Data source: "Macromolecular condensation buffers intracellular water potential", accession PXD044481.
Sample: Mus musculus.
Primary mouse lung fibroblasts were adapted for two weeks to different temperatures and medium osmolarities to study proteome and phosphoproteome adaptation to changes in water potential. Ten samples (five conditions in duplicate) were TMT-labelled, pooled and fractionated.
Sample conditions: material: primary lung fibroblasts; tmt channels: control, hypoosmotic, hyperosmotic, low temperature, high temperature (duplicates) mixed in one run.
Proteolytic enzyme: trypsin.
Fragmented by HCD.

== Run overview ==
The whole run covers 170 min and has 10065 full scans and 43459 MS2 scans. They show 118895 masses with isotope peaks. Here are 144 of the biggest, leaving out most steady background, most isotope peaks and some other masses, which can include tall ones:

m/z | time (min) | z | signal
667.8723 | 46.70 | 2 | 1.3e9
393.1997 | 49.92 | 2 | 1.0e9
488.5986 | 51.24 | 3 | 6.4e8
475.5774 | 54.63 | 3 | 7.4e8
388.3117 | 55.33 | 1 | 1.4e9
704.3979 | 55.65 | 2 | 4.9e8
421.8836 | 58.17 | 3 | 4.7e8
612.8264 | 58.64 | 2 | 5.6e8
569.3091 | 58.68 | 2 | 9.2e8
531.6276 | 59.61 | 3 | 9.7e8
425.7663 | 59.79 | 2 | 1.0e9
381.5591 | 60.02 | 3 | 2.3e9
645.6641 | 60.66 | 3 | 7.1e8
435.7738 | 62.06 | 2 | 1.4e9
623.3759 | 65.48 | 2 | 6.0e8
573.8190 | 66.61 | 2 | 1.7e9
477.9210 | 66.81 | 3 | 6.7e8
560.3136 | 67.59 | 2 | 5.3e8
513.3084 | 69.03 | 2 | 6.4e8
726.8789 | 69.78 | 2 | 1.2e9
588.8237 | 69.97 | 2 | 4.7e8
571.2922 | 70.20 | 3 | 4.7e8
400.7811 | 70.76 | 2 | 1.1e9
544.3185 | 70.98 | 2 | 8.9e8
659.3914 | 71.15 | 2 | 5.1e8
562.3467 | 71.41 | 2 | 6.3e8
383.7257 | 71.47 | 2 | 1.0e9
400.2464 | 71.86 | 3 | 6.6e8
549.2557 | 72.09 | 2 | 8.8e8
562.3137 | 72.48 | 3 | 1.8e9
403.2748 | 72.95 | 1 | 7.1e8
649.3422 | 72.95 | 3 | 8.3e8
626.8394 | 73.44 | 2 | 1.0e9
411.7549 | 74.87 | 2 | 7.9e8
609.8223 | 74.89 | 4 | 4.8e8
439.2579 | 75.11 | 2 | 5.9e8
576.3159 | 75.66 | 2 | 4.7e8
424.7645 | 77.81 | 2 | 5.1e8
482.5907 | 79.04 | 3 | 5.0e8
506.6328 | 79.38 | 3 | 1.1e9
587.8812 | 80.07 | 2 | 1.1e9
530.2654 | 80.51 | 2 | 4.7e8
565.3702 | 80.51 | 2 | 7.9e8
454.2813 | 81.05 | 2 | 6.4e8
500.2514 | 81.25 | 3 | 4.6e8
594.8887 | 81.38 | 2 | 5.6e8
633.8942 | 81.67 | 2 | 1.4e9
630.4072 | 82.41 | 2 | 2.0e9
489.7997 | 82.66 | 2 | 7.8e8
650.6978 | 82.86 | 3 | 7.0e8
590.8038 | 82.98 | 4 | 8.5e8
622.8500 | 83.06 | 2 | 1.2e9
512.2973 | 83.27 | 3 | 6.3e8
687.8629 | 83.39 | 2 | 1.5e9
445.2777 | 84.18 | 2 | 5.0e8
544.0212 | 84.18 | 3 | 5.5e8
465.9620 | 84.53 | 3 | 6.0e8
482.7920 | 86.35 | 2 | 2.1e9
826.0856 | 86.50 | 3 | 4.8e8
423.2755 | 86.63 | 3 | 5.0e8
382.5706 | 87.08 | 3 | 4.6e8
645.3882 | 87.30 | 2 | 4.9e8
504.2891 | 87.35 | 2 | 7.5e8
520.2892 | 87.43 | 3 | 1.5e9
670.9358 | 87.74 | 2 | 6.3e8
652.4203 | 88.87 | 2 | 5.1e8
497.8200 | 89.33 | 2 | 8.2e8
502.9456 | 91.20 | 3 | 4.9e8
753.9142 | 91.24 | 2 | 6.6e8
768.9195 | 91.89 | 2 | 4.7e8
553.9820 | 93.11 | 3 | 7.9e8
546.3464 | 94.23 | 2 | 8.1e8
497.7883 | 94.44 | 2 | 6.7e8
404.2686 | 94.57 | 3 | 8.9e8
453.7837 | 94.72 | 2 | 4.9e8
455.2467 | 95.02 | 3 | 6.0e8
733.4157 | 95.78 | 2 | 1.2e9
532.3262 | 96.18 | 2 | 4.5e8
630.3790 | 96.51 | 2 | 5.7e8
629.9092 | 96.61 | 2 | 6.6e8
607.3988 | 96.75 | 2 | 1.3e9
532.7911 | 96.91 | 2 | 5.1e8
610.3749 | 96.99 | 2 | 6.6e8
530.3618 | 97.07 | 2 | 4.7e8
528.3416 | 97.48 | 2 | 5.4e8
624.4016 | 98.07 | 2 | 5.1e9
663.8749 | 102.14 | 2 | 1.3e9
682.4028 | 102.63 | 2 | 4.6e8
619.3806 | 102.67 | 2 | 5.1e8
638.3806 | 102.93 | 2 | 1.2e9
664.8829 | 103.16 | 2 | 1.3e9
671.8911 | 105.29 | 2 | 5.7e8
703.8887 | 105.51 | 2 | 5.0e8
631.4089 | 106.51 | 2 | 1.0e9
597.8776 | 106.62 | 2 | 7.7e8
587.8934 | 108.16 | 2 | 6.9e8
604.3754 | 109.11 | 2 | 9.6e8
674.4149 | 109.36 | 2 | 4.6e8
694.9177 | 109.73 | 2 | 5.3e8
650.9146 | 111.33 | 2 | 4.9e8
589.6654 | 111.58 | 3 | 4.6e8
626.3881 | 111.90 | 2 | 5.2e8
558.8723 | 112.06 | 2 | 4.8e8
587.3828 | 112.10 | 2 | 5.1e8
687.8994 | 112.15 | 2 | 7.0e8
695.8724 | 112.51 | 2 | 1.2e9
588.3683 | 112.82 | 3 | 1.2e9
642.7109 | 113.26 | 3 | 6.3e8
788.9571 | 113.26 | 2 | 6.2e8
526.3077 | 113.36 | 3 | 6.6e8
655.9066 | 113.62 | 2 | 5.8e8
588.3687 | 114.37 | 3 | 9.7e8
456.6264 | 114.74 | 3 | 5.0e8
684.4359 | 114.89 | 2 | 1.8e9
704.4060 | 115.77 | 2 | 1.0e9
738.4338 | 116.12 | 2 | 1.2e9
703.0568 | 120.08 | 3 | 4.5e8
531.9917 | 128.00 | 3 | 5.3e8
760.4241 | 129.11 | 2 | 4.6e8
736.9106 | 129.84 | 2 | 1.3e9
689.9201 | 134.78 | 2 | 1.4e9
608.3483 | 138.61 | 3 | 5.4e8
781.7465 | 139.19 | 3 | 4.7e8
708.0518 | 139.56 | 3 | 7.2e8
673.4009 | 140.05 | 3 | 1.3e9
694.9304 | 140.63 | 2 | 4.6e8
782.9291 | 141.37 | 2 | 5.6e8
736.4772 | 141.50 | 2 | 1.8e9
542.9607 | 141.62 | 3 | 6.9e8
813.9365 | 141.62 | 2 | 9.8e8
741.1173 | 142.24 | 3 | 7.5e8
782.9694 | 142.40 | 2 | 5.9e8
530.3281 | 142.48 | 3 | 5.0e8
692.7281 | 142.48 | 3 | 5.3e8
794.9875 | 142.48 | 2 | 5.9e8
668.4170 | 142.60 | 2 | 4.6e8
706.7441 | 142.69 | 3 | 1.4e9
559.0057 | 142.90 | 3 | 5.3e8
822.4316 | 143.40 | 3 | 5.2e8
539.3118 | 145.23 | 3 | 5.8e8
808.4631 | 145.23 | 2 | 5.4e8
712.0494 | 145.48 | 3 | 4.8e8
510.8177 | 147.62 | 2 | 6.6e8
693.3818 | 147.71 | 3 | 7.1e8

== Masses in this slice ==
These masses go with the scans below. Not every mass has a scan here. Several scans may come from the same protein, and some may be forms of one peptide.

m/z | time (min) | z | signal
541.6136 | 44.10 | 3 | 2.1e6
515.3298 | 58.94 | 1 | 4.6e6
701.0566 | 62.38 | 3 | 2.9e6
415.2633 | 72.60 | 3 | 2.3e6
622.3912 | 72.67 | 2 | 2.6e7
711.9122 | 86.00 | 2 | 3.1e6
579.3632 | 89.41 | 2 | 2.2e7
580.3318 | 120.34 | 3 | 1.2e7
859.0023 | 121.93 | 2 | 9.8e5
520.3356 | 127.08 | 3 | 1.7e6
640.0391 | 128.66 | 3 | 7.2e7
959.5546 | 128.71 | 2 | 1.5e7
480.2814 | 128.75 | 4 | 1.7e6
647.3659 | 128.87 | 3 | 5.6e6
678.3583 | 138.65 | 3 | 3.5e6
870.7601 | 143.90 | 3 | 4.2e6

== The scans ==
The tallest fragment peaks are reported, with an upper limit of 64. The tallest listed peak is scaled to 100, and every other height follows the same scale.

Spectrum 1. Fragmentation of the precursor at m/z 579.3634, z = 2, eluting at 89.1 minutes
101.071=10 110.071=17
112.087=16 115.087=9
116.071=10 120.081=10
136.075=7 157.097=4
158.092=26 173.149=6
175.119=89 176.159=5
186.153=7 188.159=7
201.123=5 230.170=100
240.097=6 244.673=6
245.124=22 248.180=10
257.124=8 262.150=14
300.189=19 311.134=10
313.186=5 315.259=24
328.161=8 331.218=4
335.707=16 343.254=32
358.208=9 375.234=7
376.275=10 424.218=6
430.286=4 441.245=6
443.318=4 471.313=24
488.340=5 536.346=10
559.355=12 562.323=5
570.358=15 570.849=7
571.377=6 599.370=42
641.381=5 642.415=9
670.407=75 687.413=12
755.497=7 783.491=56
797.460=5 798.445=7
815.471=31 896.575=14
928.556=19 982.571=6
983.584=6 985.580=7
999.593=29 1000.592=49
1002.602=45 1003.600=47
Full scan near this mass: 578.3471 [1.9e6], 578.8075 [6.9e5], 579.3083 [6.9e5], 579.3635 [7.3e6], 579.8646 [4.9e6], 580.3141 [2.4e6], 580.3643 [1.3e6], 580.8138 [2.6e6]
Assigned peaks: {"175.119": "y1", "262.150": "y2", "375.234": "y3", "559.355": "y5", "687.413": "y6", "815.471": "y7", "343.254": "b1", "471.313": "b2", "599.370": "b3", "670.407": "b4", "783.491": "b5", "896.575": "b6", "158.092": "y1-NH3", "245.124": "y2-NH3", "358.208": "y3-NH3", "797.460": "y7-H2O", "798.445": "y7-NH3", "315.259": "a1", "443.318": "a2", "571.377": "a3", "642.415": "a4", "755.497": "a5", "570.358": "parent-H2O²⁺", "570.849": "parent-NH3²⁺", "201.123": "internal LS", "257.124": "internal QQ", "313.186": "internal QAL", "328.161": "internal QQA", "441.245": "internal QQAL", "101.071": "Q immonium", "112.087": "R-NH3 immonium", "230.170": "cleaved tag"}
Likeliest peptide: [TMT6plex]-LQQALLSR
Confidence: 0.99

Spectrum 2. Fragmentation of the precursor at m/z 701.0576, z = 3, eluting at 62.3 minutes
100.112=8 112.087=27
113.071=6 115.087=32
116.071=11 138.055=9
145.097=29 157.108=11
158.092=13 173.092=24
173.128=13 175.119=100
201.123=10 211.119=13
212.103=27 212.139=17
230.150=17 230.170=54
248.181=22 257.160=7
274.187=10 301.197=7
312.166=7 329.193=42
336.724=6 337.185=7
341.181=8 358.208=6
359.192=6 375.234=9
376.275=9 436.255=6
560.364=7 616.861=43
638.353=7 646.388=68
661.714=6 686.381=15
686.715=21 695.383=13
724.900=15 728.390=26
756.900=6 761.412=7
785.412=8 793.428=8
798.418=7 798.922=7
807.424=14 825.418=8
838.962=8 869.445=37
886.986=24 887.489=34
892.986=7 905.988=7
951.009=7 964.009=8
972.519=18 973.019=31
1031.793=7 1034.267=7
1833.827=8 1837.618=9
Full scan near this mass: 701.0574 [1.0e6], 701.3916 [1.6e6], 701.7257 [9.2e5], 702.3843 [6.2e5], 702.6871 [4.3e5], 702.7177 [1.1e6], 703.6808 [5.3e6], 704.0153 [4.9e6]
Assigned peaks: {"175.119": "y1", "274.187": "y2", "375.234": "y3", "646.388": "y6", "761.412": "y7", "616.861": "y9²⁺", "724.900": "y11²⁺", "886.986": "y14²⁺", "173.092": "b2", "329.193": "b3", "869.445": "b8", "728.390": "b11²⁺", "756.900": "b12²⁺", "807.424": "b13²⁺", "157.108": "y1-H2O", "158.092": "y1-NH3", "257.160": "y2-NH3", "358.208": "y3-NH3", "312.166": "b3-NH3", "798.418": "b13-H2O²⁺", "145.097": "a2", "301.197": "a3", "695.383": "parent-NH3³⁺", "173.128": "internal TV-CO", "201.123": "internal TV", "212.103": "internal PN", "112.087": "R-NH3 immonium", "230.170": "cleaved tag", "798.922": "b13-H2O²⁺ M+1", "887.489": "y14²⁺ M+1"}
Likeliest peptide: TARPNITDNK[TMT6plex]DGTITVR
Confidence: 0.99

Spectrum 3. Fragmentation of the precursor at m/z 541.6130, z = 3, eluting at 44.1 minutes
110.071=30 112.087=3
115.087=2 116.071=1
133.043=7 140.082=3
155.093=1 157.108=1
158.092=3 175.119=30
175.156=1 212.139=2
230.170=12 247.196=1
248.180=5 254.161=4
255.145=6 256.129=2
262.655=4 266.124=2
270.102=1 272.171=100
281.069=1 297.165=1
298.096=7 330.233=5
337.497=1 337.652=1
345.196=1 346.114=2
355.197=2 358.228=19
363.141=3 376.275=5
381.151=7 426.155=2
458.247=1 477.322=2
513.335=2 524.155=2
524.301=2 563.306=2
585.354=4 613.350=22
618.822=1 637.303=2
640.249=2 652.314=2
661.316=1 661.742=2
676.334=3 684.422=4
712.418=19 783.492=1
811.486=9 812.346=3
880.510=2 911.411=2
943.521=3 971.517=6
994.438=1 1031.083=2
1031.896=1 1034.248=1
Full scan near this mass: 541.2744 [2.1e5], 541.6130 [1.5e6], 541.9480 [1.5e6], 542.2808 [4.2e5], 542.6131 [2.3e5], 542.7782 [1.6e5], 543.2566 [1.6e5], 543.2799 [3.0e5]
Assigned peaks: {"175.119": "y1", "272.171": "y2", "652.314": "y5", "812.346": "y6", "911.411": "y7", "358.228": "b1", "613.350": "b4", "712.418": "b5", "811.486": "b6", "971.517": "b7", "618.822": "b9²⁺", "676.334": "b10²⁺", "157.108": "y1-H2O", "158.092": "y1-NH3", "254.161": "y2-H2O", "255.145": "y2-NH3", "524.301": "b3-H2O", "330.233": "a1", "585.354": "a4", "684.422": "a5", "783.492": "a6", "943.521": "a7", "256.129": "internal PSA", "266.124": "internal HQ", "270.102": "internal C[Carbamidomethyl]H-CO", "298.096": "internal C[Carbamidomethyl]H", "355.197": "internal PSAV", "381.151": "internal HQD", "426.155": "internal C[Carbamidomethyl]HQ", "110.071": "H immonium", "112.087": "R-NH3 immonium", "133.043": "C(cam) immonium", "230.170": "cleaved tag"}
Likeliest peptide: [TMT6plex]-QPSAVVC[Carbamidomethyl]HQDPR
Confidence: 0.99

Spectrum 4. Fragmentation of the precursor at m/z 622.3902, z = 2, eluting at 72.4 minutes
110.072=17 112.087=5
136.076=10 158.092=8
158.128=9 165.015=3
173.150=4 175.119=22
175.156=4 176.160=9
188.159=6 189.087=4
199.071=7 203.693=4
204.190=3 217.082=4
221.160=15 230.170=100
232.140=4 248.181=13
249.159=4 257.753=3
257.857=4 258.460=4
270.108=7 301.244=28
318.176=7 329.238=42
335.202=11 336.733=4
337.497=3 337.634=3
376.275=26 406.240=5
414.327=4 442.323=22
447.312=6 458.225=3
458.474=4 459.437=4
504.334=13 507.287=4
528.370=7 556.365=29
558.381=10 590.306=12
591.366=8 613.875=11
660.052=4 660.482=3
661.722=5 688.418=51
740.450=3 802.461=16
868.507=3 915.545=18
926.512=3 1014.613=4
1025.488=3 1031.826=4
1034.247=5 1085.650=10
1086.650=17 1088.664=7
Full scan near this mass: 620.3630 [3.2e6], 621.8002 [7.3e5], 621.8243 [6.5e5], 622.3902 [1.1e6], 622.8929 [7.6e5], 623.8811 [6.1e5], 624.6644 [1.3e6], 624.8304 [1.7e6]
Assigned peaks: {"376.275": "y1", "447.312": "y2", "504.334": "y3", "591.366": "y4", "688.418": "y5", "802.461": "y6", "915.545": "y7", "329.238": "b1", "442.323": "b2", "556.365": "b3", "740.450": "b5", "868.507": "b7", "301.244": "a1", "414.327": "a2", "528.370": "a3", "613.875": "parent-NH3²⁺", "230.170": "cleaved tag"}
Likeliest peptide: [TMT6plex]-VLNPSGAK[TMT6plex]
Confidence: 0.99

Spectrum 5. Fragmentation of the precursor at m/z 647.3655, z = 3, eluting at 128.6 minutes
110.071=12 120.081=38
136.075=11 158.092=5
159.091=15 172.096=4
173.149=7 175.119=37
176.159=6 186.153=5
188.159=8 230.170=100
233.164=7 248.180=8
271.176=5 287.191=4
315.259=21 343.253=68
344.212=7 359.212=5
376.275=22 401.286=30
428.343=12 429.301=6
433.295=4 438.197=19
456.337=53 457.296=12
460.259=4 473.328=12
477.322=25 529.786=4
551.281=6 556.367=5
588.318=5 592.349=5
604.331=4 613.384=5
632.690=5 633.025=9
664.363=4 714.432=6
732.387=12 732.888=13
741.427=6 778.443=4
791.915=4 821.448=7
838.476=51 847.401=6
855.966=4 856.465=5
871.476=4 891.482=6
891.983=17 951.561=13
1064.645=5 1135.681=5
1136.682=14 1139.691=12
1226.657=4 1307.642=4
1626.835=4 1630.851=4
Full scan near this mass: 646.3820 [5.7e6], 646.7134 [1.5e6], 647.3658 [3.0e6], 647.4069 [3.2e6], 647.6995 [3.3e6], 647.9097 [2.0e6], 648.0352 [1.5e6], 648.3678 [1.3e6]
Assigned peaks: {"376.275": "y1", "477.322": "y2", "529.786": "y7²⁺", "1226.657": "y9", "287.191": "b1", "344.212": "b2", "457.296": "b3", "556.367": "b4", "613.384": "b5", "714.432": "b6", "429.301": "a3", "120.081": "F immonium", "230.170": "cleaved tag"}
Likeliest peptide: [TMT6plex]-GGLVGTPAPFSIDTK[TMT6plex], carrying a sodium ion in place of a proton (+21.982 Da) at an undetermined site
Confidence: 0.75
Not ruled out: anything else (prob. 0.25)

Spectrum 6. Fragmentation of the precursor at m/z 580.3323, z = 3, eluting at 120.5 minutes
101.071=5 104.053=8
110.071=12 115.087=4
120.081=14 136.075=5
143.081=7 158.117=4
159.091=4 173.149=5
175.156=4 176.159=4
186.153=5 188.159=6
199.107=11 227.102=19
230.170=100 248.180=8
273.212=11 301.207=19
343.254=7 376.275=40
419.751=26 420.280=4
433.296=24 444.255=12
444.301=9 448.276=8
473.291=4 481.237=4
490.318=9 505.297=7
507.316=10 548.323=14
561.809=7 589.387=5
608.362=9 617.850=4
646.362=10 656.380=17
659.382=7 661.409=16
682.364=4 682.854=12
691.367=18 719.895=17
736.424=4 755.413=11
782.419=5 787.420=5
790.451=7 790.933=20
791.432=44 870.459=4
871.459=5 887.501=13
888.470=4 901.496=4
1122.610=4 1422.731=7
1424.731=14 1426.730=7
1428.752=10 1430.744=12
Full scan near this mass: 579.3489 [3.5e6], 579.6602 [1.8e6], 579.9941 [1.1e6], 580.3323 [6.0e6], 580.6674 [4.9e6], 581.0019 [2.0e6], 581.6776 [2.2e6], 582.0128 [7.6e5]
Assigned peaks: -
Likeliest peptide: not identified

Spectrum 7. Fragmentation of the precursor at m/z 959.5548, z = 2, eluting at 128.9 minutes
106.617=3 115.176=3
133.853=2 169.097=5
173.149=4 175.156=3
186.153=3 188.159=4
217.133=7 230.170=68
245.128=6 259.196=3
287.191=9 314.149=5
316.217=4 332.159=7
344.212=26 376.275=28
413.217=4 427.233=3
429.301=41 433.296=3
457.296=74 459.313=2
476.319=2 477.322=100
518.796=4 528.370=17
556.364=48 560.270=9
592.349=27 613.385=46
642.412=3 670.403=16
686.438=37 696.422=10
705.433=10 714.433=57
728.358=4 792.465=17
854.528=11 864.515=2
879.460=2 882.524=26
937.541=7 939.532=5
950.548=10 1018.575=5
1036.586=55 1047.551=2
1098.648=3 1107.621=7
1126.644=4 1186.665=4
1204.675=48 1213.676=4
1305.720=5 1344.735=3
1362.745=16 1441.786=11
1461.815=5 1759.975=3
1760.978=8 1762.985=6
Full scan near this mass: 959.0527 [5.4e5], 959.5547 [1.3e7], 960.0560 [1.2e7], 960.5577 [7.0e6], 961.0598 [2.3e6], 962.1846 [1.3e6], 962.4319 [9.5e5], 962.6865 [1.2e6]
Assigned peaks: {"376.275": "y1", "477.322": "y2", "592.349": "y3", "705.433": "y4", "792.465": "y5", "939.532": "y6", "1036.586": "y7", "518.796": "y7²⁺", "1107.621": "y8", "1204.675": "y9", "1305.720": "y10", "1362.745": "y11", "1461.815": "y12", "287.191": "b1", "344.212": "b2", "457.296": "b3", "556.364": "b4", "613.385": "b5", "714.433": "b6", "882.524": "b8", "1126.644": "b10", "1213.676": "b11", "1441.786": "b13", "459.313": "y2-H2O", "1018.575": "y7-H2O", "1186.665": "y9-H2O", "1344.735": "y11-H2O", "696.422": "b6-H2O", "864.515": "b8-H2O", "259.196": "a1", "316.217": "a2", "429.301": "a3", "528.370": "a4", "686.438": "a6", "854.528": "a8", "1098.648": "a10", "950.548": "parent-H2O²⁺", "169.097": "internal PA", "217.133": "internal PF-CO", "245.128": "internal PF", "314.149": "internal PFS-H2O", "332.159": "internal PFS", "413.217": "internal PAPF", "560.270": "internal PFSID", "230.170": "cleaved tag"}
Likeliest peptide: [TMT6plex]-GGLVGTPAPFSIDTK[TMT6plex]
Confidence: 0.99

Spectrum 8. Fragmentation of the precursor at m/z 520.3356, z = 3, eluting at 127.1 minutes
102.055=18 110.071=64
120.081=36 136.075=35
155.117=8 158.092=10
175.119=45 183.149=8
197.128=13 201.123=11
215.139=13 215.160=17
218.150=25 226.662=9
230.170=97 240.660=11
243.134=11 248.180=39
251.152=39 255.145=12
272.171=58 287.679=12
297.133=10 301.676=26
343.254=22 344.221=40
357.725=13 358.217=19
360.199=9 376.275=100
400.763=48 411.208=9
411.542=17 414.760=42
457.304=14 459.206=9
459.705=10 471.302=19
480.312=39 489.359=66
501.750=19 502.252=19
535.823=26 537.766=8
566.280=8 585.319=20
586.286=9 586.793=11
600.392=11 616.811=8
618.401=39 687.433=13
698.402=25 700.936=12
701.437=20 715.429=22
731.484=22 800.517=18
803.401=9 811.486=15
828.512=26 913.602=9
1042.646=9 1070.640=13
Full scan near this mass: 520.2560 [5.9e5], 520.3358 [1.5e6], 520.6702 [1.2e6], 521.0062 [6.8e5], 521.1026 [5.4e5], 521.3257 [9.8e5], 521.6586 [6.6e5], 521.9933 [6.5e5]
Assigned peaks: {"376.275": "y1", "489.359": "y2", "618.401": "y3", "731.484": "y4", "715.429": "b4", "358.217": "b4²⁺", "828.512": "b5", "414.760": "b5²⁺", "471.302": "b6²⁺", "1070.640": "b7", "535.823": "b7²⁺", "600.392": "y3-H2O", "698.402": "b4-NH3", "811.486": "b5-NH3", "687.433": "a4", "800.517": "a5", "1042.646": "a7", "102.055": "E immonium", "230.170": "cleaved tag"}
Likeliest peptide: [TMT6plex]-SRLELLELK[TMT6plex]
Confidence: 0.95

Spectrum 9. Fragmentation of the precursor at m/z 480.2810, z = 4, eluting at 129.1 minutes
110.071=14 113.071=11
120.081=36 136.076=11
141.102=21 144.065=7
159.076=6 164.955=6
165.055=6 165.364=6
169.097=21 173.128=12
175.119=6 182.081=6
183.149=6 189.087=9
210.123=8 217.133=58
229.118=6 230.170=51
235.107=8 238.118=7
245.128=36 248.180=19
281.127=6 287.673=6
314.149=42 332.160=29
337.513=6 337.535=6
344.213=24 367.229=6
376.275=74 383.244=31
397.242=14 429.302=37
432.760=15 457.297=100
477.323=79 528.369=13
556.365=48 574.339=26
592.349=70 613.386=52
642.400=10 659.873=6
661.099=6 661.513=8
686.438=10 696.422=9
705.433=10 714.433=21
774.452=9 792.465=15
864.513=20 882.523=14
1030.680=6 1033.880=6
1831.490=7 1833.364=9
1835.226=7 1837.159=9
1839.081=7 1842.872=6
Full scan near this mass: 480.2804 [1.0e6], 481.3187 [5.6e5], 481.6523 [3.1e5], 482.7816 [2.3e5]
Same neutral mass as scan 7, in a different charge state and at about the same time. Shared peaks include scan 7's b5, b6, b8, y1, y2, y3, y4 and y5.
Assigned peaks: {"376.275": "y1", "477.323": "y2", "592.349": "y3", "705.433": "y4", "792.465": "y5", "344.213": "b2", "457.297": "b3", "556.365": "b4", "613.386": "b5", "714.433": "b6", "882.523": "b8", "574.339": "y3-H2O", "287.673": "y3-H2O²⁺", "774.452": "y5-H2O", "696.422": "b6-H2O", "864.513": "b8-H2O", "429.302": "a3", "528.369": "a4", "686.438": "a6", "141.102": "internal PA-CO", "159.076": "internal GT", "169.097": "internal PA", "217.133": "internal PF-CO", "229.118": "internal ID", "235.107": "internal FS", "245.128": "internal PF", "314.149": "internal PFS-H2O", "332.160": "internal PFS", "120.081": "F immonium", "230.170": "cleaved tag"}
Likeliest peptide: [TMT6plex]-GGLVGTPAPFSIDTK[TMT6plex]
Confidence: 0.99

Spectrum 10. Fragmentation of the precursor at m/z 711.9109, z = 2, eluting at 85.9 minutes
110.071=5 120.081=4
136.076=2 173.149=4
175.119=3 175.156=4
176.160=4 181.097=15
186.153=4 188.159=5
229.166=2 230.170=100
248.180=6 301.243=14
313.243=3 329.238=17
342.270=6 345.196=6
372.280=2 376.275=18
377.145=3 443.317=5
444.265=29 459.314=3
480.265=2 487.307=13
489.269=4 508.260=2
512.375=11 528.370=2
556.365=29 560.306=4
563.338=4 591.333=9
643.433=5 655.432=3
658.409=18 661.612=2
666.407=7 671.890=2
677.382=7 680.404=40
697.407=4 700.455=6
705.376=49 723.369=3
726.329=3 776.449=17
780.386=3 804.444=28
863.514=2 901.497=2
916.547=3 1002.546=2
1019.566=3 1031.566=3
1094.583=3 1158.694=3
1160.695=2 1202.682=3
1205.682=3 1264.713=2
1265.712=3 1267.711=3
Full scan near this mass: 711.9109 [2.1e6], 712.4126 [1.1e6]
Assigned peaks: {"376.275": "y1", "643.433": "y4", "700.455": "y5", "863.514": "y6", "1094.583": "y8", "329.238": "b1", "489.269": "b2", "560.306": "b3", "723.369": "b4", "780.386": "b5", "528.370": "y3-H2O", "301.243": "a1", "136.076": "Y immonium", "230.170": "cleaved tag"}
Likeliest peptide: [TMT6plex]-VC[Carbamidomethyl]AYGPGLK[TMT6plex]
Confidence: 0.90

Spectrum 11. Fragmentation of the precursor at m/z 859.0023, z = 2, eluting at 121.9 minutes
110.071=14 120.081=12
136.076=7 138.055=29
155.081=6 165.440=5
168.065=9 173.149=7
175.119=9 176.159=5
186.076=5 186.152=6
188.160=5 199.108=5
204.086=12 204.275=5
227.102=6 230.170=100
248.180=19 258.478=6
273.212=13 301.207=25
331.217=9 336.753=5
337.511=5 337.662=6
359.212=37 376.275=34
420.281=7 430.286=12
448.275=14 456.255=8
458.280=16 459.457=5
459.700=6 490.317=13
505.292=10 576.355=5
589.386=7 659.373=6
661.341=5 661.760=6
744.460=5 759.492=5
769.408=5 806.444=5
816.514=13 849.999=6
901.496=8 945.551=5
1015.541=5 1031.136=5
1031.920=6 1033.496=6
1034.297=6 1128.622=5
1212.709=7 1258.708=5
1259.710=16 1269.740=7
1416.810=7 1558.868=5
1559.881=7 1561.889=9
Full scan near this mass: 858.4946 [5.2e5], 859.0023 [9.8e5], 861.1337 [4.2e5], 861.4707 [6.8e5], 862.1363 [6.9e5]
Assigned peaks: {"376.275": "y1", "490.317": "y2", "589.386": "y3", "759.492": "y5", "816.514": "y6", "945.551": "y7", "1212.709": "y10", "1269.740": "y11", "1416.810": "y12", "301.207": "b1", "448.275": "b2", "505.292": "b3", "659.373": "b5", "901.496": "b7", "1015.541": "b9", "1128.622": "b10", "273.212": "a1", "420.281": "a2", "849.999": "parent-H2O²⁺", "120.081": "F immonium", "230.170": "cleaved tag"}
Likeliest peptide: [TMT6plex]-AFGPGLEGGLVNK[TMT6plex]
Confidence: 0.99

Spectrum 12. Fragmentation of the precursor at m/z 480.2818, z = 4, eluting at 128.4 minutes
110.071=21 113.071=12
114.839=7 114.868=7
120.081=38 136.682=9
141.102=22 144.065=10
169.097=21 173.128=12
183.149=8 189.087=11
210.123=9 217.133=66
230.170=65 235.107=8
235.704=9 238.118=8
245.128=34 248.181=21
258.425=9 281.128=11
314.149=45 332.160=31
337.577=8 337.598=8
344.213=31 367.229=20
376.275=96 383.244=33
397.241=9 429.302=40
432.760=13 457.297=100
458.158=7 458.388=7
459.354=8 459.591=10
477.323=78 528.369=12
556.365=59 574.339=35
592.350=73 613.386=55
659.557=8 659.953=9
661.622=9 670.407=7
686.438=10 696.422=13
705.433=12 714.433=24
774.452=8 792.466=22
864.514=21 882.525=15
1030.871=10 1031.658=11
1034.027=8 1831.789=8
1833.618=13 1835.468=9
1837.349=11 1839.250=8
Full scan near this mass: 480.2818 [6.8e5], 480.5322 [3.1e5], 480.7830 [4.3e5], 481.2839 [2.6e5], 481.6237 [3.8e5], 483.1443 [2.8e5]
Same neutral mass as scan 7, in a different charge state and at about the same time. Recurring here: scan 7's b5, b6, b8, y1, y2, y3, y4 and y5.
Assigned peaks: {"376.275": "y1", "477.323": "y2", "592.350": "y3", "705.433": "y4", "792.466": "y5", "344.213": "b2", "457.297": "b3", "556.365": "b4", "613.386": "b5", "714.433": "b6", "882.525": "b8", "574.339": "y3-H2O", "774.452": "y5-H2O", "696.422": "b6-H2O", "864.514": "b8-H2O", "429.302": "a3", "528.369": "a4", "686.438": "a6", "141.102": "internal PA-CO", "169.097": "internal PA", "217.133": "internal PF-CO", "235.107": "internal FS", "245.128": "internal PF", "314.149": "internal PFS-H2O", "332.160": "internal PFS", "120.081": "F immonium", "230.170": "cleaved tag"}
Likeliest peptide: [TMT6plex]-GGLVGTPAPFSIDTK[TMT6plex]
Confidence: 0.99

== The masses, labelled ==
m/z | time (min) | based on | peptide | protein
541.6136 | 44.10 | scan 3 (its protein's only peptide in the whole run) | [TMT6plex]-QPSAVVC[Carbamidomethyl]HQDPR | Rhbdf2 (rests on one peptide)
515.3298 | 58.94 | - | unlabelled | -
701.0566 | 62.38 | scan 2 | TARPNITDNK[TMT6plex]DGTITVR | Flnc
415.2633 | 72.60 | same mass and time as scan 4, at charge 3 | [TMT6plex]-VLNPSGAK[TMT6plex] | Flnc
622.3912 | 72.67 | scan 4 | [TMT6plex]-VLNPSGAK[TMT6plex] | Flnc
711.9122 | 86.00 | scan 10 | [TMT6plex]-VC[Carbamidomethyl]AYGPGLK[TMT6plex] | Flnc
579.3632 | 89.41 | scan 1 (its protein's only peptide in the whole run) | [TMT6plex]-LQQALLSR | Abraxas2 (rests on one peptide)
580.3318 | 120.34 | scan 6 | unlabelled | -
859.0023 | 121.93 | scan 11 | [TMT6plex]-AFGPGLEGGLVNK[TMT6plex] | Flnc
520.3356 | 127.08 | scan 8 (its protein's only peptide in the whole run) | [TMT6plex]-SRLELLELK[TMT6plex] | Sh3d21 (rests on one peptide)
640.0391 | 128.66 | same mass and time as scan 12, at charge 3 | [TMT6plex]-GGLVGTPAPFSIDTK[TMT6plex] | Flnc
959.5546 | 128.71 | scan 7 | [TMT6plex]-GGLVGTPAPFSIDTK[TMT6plex] | Flnc
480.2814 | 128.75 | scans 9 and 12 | [TMT6plex]-GGLVGTPAPFSIDTK[TMT6plex] | Flnc
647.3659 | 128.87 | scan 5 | [TMT6plex]-GGLVGTPAPFSIDTK[TMT6plex] and a sodium ion in place of a proton (+21.982 Da), position not fixed by the fragments (uncertain) | Flnc, if the peptide is right
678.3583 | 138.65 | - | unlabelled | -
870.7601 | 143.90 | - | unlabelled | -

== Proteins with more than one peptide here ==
- Scans 2, 4, 7, 9, 10, 11 and 12: 5 peptides of Filamin-C (Flnc, Q8VHX6). These scans cover residues 1066-1089, 1293-1300, 1356-1368 and 1810-1826 of its 2726 residues. Scan 5 may belong here too.